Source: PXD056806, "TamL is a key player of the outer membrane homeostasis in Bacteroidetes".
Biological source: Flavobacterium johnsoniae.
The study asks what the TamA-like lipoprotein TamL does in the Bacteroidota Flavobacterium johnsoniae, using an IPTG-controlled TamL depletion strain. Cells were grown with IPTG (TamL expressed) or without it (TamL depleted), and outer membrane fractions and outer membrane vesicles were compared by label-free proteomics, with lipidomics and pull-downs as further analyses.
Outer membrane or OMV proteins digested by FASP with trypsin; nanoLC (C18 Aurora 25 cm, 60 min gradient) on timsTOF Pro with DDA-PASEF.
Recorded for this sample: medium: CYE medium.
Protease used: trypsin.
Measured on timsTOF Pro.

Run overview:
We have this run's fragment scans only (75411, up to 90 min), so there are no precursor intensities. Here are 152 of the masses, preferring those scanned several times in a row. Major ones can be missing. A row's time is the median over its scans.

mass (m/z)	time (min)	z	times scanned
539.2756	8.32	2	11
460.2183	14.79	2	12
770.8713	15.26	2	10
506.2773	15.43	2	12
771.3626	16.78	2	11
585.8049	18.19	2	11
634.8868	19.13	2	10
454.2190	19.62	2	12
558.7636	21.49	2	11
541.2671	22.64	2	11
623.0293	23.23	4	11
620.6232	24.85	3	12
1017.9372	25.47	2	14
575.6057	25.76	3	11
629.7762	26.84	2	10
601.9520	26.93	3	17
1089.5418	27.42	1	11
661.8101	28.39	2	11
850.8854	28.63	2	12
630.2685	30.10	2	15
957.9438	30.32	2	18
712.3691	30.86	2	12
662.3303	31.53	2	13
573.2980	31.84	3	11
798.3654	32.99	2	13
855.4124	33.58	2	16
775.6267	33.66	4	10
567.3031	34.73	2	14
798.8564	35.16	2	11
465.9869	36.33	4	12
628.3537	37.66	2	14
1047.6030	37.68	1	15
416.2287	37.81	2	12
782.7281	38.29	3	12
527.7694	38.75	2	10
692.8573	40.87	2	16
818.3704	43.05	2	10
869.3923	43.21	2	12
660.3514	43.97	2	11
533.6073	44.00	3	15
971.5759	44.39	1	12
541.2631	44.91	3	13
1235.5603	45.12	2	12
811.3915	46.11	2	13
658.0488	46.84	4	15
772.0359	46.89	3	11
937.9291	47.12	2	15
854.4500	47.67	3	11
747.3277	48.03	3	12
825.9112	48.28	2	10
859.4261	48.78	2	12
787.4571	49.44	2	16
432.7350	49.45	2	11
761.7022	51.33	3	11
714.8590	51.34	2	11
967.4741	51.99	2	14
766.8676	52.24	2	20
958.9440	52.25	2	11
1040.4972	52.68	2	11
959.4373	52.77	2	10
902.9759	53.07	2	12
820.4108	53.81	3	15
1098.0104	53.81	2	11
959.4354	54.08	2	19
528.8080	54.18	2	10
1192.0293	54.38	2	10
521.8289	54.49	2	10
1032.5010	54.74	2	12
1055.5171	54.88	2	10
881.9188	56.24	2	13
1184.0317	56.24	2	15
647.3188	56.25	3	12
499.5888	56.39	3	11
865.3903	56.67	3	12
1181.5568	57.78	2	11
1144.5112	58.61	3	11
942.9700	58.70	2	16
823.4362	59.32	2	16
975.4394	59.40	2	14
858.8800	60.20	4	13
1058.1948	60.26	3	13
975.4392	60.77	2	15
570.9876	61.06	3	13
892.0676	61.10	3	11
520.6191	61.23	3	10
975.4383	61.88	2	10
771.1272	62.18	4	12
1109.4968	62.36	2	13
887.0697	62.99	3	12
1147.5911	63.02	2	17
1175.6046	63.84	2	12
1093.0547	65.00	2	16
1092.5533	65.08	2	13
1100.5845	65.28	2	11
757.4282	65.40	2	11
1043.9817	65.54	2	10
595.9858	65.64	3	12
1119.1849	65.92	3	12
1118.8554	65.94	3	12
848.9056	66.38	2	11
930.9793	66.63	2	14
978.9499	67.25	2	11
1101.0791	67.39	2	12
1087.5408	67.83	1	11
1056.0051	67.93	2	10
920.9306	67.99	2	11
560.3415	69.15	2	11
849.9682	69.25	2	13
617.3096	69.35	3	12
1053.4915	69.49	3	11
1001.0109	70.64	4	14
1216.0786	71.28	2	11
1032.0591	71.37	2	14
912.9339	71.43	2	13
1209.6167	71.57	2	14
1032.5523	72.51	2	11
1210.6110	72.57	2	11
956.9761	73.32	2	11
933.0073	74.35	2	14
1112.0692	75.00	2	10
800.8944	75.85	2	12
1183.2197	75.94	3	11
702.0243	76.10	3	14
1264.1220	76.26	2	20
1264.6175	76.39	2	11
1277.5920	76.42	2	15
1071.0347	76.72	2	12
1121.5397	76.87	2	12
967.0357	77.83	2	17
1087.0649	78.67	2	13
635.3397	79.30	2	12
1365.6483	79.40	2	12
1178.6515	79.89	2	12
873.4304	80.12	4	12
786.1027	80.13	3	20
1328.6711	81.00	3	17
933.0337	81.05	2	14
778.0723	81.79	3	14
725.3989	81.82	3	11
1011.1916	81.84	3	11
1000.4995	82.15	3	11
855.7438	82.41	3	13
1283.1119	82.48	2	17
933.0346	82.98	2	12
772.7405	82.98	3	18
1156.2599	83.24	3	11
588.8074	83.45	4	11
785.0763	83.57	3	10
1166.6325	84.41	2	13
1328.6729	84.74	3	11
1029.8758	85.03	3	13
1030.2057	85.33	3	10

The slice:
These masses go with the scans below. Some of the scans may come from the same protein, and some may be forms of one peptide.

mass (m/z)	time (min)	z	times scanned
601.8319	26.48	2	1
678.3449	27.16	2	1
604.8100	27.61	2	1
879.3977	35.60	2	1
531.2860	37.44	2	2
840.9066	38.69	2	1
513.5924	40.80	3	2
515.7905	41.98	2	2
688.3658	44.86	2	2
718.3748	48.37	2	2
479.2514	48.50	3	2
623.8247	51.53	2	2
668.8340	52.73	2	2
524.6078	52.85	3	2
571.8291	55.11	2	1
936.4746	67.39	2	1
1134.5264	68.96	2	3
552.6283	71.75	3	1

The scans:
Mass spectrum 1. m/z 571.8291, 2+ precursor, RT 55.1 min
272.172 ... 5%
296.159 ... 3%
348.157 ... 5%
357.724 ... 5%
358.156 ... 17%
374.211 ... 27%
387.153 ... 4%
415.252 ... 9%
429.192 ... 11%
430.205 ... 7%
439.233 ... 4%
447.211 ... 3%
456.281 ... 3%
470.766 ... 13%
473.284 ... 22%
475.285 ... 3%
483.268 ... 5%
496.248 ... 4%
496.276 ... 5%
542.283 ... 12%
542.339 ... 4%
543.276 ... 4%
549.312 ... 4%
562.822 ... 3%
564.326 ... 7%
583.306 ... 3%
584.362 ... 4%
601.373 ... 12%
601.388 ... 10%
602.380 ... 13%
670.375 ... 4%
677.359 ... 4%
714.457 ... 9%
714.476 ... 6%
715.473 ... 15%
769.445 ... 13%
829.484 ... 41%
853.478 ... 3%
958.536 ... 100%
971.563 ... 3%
Assignments:
y5 601.373
y6 +L 714.457
y6²⁺ 357.724
y7 +D 829.484
b4 429.192
b5 +L 542.283
b3-H2O 296.159
precursor-H2O²⁺ 562.822
Assignment: EALDLALIER
How sure: high

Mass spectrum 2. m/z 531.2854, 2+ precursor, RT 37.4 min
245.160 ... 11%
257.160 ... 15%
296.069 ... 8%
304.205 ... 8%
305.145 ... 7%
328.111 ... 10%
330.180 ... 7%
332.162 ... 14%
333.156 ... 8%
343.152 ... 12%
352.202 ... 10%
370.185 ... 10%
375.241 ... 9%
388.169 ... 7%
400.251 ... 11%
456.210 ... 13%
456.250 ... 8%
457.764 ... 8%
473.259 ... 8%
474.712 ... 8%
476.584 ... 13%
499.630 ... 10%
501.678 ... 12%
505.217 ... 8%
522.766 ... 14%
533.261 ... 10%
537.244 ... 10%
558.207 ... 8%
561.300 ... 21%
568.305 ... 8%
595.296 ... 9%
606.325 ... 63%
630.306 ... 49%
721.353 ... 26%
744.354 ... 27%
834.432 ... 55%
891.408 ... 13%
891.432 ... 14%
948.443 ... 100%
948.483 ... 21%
Assignments:
y5 606.325
y6 +D 721.353
y7 +L 834.432
y8 +N 948.483
b4 456.250
y2-H2O 257.160
precursor-NH3²⁺ 522.766
internal-PAY 332.162
Assignment: LNLDPAYQK
How sure: very high

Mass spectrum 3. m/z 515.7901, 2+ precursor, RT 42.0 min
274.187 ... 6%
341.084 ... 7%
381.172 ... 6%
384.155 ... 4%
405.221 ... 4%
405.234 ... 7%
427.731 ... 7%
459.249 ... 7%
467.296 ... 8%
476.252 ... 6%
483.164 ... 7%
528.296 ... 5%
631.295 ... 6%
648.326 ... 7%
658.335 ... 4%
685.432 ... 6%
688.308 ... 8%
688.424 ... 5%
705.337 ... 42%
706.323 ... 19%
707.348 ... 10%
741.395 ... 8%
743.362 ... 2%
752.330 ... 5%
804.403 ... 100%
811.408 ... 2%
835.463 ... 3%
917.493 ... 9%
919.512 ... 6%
Assignments:
y2 +VR 274.187
y3 +M 405.234
y5 +NE 648.326
y6 +G 705.337
y7 +V 804.403
y8 +L 917.493
y8²⁺ 459.249
y5-NH3 631.295
y6-NH3 688.308
Assignment: ILVGNEMVR
How sure: very high

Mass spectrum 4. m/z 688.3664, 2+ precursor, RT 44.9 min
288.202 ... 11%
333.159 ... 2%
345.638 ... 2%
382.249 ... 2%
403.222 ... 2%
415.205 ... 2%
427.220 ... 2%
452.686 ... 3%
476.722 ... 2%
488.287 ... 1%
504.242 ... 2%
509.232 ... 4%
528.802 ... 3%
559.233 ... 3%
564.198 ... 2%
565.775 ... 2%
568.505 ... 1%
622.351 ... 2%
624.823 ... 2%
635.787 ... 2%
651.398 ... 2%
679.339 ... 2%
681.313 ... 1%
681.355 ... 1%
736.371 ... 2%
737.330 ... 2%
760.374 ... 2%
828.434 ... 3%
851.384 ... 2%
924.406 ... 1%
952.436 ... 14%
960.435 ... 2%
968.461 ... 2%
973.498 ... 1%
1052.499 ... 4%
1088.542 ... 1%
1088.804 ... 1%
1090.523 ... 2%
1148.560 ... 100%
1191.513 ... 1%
Assignments:
y2 +LR 288.202
y5 +FED 679.339
y6 +G 736.371
y7 +N(+0.98) 851.384
y8 +T 952.436
y8²⁺ 476.722
y10 +PV 1148.560
b9 973.498
y10-H2O²⁺ 565.775
b6-H2O 622.351
Assignment: KVPVTN(+0.98)GFEDLR
How sure: very high

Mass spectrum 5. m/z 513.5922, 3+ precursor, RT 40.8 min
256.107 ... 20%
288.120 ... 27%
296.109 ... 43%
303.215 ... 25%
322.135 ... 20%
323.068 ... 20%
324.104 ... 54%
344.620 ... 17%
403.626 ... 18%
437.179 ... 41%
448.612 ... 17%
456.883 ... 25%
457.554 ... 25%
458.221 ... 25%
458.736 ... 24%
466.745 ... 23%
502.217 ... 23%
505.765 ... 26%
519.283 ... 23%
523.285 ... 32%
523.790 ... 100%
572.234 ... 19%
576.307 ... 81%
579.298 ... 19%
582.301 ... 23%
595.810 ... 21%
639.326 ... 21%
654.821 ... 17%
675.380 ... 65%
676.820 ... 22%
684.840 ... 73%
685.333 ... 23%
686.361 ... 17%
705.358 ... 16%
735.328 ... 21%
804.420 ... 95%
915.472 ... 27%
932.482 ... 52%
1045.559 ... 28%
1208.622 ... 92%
Assignments:
y2 +KR 303.215
y4 +TD 519.283
y5 +G 576.307
y6 +V 675.380
y7 +E 804.420
y8 +Q 932.482
y8²⁺ 466.745
y9 +L 1045.559
y9²⁺ 523.285
y10 +Y 1208.622
y11²⁺ +C(+57.02) 684.840
y8-NH3²⁺ 458.221
y10-H2O²⁺ 595.810
internal-C(+57.02)Y 324.104
Assignment: GIC(+57.02)YLQEVGTDKR
How sure: very high

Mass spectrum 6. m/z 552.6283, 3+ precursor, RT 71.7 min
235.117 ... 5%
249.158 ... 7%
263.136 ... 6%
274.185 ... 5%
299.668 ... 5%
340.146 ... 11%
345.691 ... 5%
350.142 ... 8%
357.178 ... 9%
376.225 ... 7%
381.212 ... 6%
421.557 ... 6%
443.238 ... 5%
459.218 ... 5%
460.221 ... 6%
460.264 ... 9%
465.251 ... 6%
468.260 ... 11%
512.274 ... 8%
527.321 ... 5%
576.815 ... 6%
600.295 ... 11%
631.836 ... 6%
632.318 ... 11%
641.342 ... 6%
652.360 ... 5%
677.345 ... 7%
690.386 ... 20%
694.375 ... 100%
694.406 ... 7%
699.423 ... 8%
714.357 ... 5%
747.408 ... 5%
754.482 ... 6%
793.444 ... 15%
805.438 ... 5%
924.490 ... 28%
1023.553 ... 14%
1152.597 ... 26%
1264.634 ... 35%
Assignments:
y2 +VR 274.185
y3 +W 460.264
y5 +PH 694.375
y6 +V 793.444
y7 +M 924.490
y8 +V 1023.553
y8²⁺ 512.274
y9 +E 1152.597
y11³⁺ +LQ 465.251
b2 +VY 263.136
b3 +L 376.225
y3-NH3 443.238
y5-NH3 677.345
y10-H2O²⁺ 631.836
y10-NH3²⁺ 632.318
internal-PH 235.117
internal-QEV 357.178
Assignment: VYLQEVMVPHWVR
How sure: very high

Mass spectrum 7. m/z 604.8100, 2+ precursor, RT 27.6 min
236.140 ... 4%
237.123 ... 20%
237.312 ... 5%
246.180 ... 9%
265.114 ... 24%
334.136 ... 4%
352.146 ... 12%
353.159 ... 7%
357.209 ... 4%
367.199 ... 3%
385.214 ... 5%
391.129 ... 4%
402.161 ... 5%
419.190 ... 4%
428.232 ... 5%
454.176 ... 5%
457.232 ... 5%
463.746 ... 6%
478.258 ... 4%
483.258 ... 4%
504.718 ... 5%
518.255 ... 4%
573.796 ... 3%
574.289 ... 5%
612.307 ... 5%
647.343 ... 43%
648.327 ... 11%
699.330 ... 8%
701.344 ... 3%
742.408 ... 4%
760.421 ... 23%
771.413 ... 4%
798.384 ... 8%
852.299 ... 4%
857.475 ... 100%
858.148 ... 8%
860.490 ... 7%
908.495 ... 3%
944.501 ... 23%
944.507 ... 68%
Assignments:
y2 +VK 246.180
y6 647.343
y7 +I 760.421
y8 +P 857.475
y9 +S 944.507
b2 +TY 265.114
b3 +S 352.146
y3-H2O 357.209
y7-H2O 742.408
y9-H2O²⁺ 463.746
b3-H2O 334.136
a2 237.123
internal-SGQE 402.161
internal-PISGQ 483.258
Assignment: TYSPISGQEVK
How sure: very high

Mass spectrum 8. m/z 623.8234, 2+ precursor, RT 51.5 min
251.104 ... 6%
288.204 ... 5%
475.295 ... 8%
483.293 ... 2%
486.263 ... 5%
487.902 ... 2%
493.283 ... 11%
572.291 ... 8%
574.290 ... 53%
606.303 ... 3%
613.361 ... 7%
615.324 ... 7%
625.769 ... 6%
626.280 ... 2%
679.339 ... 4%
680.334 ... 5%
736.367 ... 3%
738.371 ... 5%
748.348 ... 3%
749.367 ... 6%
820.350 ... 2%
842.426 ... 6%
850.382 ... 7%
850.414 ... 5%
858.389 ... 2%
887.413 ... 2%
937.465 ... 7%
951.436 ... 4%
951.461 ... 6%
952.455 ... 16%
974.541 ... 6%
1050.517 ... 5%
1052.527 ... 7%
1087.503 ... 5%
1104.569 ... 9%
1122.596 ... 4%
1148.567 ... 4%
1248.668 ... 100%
Compared with scan 4, the neutral mass is about 129.09 Da lighter. Shared peaks include that scan's y2, y5 and y6.
Assignments:
y2 +LR 288.204
y5 +FED 679.339
y6 +G 736.367
y7 +N 850.414
y8 +T 951.461
y9 +V 1050.517
y10²⁺ +P 574.290
b5-H2O 493.283
precursor-NH3²⁺ 615.324
Assignment: VPVTNGFEDLR
How sure: very high

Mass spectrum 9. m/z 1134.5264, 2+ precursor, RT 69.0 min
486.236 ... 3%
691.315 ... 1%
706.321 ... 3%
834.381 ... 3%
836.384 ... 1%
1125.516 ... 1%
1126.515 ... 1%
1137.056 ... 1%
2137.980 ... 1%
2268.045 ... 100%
Assignments:
y6 691.315
b5 486.236
b7 +GY 706.321
b8 +Q 834.381
precursor-H2O²⁺ 1125.516
precursor 2268.045
Assignment: MPSAVGYQPTLATEMGAMQER
How sure: low

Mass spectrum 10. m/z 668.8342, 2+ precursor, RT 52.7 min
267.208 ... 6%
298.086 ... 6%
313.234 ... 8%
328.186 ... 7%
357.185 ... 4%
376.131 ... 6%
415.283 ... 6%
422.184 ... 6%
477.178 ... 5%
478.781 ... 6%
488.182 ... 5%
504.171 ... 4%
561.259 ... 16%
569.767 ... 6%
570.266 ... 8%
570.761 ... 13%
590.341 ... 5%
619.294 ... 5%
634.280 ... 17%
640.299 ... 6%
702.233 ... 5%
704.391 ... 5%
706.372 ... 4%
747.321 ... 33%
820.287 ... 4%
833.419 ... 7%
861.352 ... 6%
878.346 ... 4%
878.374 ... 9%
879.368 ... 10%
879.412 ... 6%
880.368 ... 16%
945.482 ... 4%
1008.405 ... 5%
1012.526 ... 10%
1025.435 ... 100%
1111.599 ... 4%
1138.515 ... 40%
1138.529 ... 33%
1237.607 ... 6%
Assignments:
y7 747.321
y8 +M 878.374
y9 +F 1025.435
y10 +L 1138.515
y10²⁺ 569.767
y11 +V 1237.607
y11²⁺ 619.294
b5 590.341
b6 +N 704.391
b7 +E 833.419
y8-NH3 861.352
y9-NH3 1008.405
y10-NH3²⁺ 561.259
y10²⁺ 13C 570.266
Assignment: VVLFMNEENGGK
How sure: very high

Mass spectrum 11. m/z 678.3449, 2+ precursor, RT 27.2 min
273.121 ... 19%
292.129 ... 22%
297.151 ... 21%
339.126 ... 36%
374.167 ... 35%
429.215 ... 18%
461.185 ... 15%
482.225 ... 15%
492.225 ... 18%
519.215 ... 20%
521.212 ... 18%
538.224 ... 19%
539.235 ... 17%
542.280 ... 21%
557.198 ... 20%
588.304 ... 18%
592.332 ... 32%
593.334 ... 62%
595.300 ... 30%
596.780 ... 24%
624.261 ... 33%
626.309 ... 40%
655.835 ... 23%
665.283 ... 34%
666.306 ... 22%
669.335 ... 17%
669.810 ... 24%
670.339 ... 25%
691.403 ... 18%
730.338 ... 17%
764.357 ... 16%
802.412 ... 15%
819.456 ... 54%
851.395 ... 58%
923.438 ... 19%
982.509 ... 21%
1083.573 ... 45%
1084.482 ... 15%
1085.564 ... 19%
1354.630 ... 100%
Assignments:
y6 592.332
y7 +V 691.403
y8 +Q 819.456
y9 +Y 982.509
y10 +T 1083.573
y10²⁺ 542.280
b3 +SGQ 273.121
b4 +T 374.167
b6 +YQ 665.283
b7 +V 764.357
b8 +S 851.395
y12-NH3²⁺ 626.309
b5-H2O 519.215
precursor-H2O²⁺ 669.335
Assignment: SGQTYQVSASISK
How sure: very high

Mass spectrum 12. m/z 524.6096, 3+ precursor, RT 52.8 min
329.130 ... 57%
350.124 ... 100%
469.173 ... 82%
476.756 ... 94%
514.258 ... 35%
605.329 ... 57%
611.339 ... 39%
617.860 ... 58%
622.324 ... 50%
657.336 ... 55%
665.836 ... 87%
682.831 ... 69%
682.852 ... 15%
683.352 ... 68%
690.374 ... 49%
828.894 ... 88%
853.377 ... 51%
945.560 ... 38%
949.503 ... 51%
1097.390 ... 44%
Assignments:
y5 605.329
y8 +DKT 949.503
y10²⁺ +FF 622.324
y11²⁺ +S 665.836
Assignment: IQSFFDKTTLESR
How sure: moderate

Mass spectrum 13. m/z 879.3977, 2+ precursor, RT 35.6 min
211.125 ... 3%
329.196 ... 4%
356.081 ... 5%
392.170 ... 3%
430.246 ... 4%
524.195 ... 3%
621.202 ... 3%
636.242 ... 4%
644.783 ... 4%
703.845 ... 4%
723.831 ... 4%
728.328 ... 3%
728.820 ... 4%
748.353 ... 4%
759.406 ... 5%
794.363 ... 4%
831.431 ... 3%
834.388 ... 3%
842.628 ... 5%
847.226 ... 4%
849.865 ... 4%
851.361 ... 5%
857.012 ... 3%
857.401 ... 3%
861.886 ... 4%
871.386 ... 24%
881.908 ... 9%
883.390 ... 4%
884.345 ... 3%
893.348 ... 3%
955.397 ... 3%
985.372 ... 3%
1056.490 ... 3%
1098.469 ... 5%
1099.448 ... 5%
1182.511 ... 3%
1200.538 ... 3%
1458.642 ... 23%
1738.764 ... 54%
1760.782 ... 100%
Assignments:
y3 +PGR 329.196
y14²⁺ 703.845
b10 955.397
Assignment: YTSTGSGEATTEIMPGR
How sure: low

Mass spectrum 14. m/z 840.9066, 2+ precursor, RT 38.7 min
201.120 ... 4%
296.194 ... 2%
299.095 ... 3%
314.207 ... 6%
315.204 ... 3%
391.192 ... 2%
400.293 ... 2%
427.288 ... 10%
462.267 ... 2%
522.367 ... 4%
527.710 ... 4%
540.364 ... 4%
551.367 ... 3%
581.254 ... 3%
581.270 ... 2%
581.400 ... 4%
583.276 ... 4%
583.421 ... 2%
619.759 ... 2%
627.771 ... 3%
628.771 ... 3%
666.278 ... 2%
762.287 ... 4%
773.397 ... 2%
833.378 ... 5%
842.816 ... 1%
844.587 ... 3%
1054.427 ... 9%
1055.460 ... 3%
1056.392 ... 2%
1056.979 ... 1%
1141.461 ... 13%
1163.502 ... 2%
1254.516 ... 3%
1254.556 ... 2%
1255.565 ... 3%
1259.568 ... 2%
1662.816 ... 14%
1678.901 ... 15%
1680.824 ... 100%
Assignments:
y4 581.254
y8 1054.427
y8²⁺ 527.710
y9 +S 1141.461
y10 +I 1254.516
y10²⁺ 627.771
b2 +LS 201.120
b3 +I 314.207
b4 +I 427.288
b5 +I 540.364
b3-H2O 296.194
b5-H2O 522.367
Assignment: LSIIISPSC(+57.02)EHC(+57.02)HK
How sure: high

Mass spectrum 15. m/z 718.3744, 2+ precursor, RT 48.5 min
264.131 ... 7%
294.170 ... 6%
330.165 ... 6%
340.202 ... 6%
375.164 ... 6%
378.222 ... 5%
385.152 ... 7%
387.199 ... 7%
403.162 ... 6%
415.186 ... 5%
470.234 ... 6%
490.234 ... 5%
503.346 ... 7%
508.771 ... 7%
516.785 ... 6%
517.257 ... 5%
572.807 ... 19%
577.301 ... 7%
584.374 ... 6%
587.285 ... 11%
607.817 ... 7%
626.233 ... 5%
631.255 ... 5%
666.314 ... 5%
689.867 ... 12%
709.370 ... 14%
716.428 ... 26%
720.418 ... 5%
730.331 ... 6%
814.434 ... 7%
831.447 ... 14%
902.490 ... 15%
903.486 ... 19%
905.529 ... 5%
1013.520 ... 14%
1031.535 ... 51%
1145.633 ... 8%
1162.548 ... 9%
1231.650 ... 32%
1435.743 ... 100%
Assignments:
y6 716.428
y7 +D 831.447
y8 +A 902.490
y9 +E 1031.535
y10²⁺ +I 572.807
y11 +S 1231.650
y12²⁺ +F 689.867
y5-NH3 584.374
y7-NH3 814.434
y9-H2O 1013.520
y11-NH3²⁺ 607.817
b4-H2O 387.199
b6-H2O 587.285
a3 264.131
precursor-H2O²⁺ 709.370
precursor 1435.743
internal-SIE 330.165
Assignment: GFSIEADDVNLKK
How sure: very high

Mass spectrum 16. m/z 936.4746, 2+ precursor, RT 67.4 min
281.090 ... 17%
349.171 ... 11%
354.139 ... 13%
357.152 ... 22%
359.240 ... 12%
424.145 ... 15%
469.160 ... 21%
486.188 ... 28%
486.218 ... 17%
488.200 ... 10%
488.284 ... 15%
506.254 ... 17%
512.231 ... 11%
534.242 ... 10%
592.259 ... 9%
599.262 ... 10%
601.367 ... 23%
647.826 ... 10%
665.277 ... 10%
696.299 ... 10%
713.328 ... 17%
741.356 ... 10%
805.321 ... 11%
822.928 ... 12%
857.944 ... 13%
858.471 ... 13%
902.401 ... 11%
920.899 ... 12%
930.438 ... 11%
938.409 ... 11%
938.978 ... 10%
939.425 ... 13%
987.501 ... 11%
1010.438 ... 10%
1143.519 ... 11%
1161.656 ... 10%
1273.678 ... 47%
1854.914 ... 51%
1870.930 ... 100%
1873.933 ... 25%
Assignments:
y3 +IAR 359.240
y4 +E 488.284
y5 +I 601.367
y7 +QE 858.471
y11 1273.678
b3 +NNQ 357.152
b6 +ELN 713.328
b6-NH3 696.299
Assignment: NNQELNSTLQEIEIAR
How sure: very high

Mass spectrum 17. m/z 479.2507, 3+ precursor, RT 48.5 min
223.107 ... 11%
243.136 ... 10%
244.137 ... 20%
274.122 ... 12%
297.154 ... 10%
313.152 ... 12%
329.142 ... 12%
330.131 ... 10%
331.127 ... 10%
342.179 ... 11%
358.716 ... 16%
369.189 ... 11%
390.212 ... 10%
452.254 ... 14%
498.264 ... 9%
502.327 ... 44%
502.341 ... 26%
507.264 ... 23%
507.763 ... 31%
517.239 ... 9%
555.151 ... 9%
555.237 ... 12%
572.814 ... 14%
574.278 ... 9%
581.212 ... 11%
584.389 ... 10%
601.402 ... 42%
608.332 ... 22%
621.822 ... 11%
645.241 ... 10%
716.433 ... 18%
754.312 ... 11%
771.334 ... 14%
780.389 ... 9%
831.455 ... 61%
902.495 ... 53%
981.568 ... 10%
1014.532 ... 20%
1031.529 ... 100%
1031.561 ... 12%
Same neutral mass as scan 15, at another charge and at about the same time. Recurring here: scan 15's y6, y7, y8, y9 and y10²⁺.
Assignments:
y4 502.341
y5 +V 601.402
y6 +D 716.433
y6²⁺ 358.716
y7 +D 831.455
y8 +A 902.495
y9 +E 1031.529
y10²⁺ +I 572.814
y9-H2O²⁺ 507.264
y9-NH3²⁺ 507.763
b3-H2O 274.122
internal-IE 243.136
internal-DDV 330.131
Assignment: GFSIEADDVNLKK
How sure: very high

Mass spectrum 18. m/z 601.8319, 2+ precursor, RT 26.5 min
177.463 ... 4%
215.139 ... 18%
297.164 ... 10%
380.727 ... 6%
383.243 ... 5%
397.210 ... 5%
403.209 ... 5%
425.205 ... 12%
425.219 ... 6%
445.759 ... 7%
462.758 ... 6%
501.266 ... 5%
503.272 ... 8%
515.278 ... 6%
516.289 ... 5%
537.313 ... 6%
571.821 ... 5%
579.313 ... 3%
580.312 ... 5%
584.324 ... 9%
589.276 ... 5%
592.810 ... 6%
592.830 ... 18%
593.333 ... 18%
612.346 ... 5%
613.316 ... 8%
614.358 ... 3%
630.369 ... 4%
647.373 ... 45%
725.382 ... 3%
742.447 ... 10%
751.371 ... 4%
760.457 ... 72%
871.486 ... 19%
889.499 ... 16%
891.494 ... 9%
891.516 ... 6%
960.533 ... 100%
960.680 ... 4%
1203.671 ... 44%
Assignments:
y6 647.373
y7 +L 760.457
y7²⁺ 380.727
y8 +E 889.499
y9 +A 960.533
y10²⁺ +L 537.313
b6 613.316
y7-H2O 742.447
y8-H2O 871.486
b4-H2O 425.205
a2 215.139
precursor-H2O²⁺ 592.830
precursor-H2O²⁺ 13C 593.333
Assignment: ELAELGTDKVK
How sure: very high

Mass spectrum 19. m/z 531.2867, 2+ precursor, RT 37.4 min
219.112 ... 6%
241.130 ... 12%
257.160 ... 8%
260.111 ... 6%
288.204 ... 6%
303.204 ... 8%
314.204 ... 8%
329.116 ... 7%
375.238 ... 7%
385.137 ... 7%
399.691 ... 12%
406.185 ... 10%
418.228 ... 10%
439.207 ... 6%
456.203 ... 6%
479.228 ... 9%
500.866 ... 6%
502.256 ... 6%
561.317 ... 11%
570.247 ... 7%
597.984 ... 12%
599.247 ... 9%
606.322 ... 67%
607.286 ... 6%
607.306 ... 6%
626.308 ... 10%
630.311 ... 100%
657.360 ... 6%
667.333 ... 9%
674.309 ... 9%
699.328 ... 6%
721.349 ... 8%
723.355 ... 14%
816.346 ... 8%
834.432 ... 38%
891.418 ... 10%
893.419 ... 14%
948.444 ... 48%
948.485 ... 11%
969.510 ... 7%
Same precursor as scan 2 and at about the same time. Recurring here: that scan's y5, y6, y7 and y8.
Assignments:
y5 606.322
y6 +D 721.349
y7 +L 834.432
y8 +N 948.485
y2-H2O 257.160
b6-NH3 607.306
Assignment: LNLDPAYQK
How sure: very high

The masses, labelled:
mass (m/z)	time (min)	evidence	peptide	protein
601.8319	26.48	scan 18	ELAELGTDKVK	Carboxypeptidase Q (A5FE42)
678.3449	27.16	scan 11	SGQTYQVSASISK	RagB/SusD domain protein (A5FCW3)
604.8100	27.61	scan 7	TYSPISGQEVK	UvrABC system protein A (A0A1M7BNG6)
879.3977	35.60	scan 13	YTSTGSGEATTEIMPGR (uncertain)	RND efflux system, outer membrane lipoprotein, NodT family (A5FBL1), if the peptide is right
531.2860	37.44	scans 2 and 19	LNLDPAYQK	RagB/SusD domain protein (A5FCW3)
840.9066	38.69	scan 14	LSIIISPSC(+57.02)EHC(+57.02)HK	Vitamin K epoxide reductase domain-containing protein (A5FKE9)
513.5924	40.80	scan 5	GIC(+57.02)YLQEVGTDKR	UvrABC system protein A (A0A1M7BNG6)
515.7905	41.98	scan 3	ILVGNEMVR	UvrABC system protein A (A0A1M7BNG6)
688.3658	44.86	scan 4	KVPVTN(+0.98)GFEDLR	Vitamin K epoxide reductase domain-containing protein (A5FKE9)
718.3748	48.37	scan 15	GFSIEADDVNLKK	Carboxypeptidase Q (A5FE42)
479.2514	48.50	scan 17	GFSIEADDVNLKK	Carboxypeptidase Q (A5FE42)
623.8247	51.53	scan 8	VPVTNGFEDLR	Vitamin K epoxide reductase domain-containing protein (A5FKE9)
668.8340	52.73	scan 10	VVLFMNEENGGK	Carboxypeptidase Q (A5FE42)
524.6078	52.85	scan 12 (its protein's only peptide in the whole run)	IQSFFDKTTLESR (uncertain)	Methyltransferase domain-containing protein (A5FN84), if the peptide is right (rests on one peptide)
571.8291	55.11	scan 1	EALDLALIER	a variant or close relative of RagB/SusD domain protein (A5FCW3)
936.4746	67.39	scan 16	NNQELNSTLQEIEIAR	RND efflux system, outer membrane lipoprotein, NodT family (A5FBL1)
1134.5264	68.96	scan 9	MPSAVGYQPTLATEMGAMQER (uncertain)	atpD, if the peptide is right
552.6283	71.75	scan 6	VYLQEVMVPHWVR	Carboxypeptidase Q (A5FE42)

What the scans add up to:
- Scans 1, 2, 11 and 19: 3 peptides of RagB/SusD domain protein (Fjoh_3944, A5FCW3) or of its close relatives.
- Scans 3, 5 and 7: 3 peptides of UvrABC system protein A (SAMN05444388_105175, A0A1M7BNG6). These scans cover residues 128-138, 187-195 and 244-256 of its 931 residues.
- Scans 4, 8 and 14: 3 peptides of Vitamin K epoxide reductase domain-containing protein (Fjoh_1294, A5FKE9). These scans cover residues 344-355 and 368-381 of its 482 residues.
- Scans 6, 10, 15, 17 and 18: 4 peptides of Carboxypeptidase Q (Fjoh_3518, A5FE42). These scans cover residues 80-92, 137-147, 320-331 and 362-374 of its 463 residues.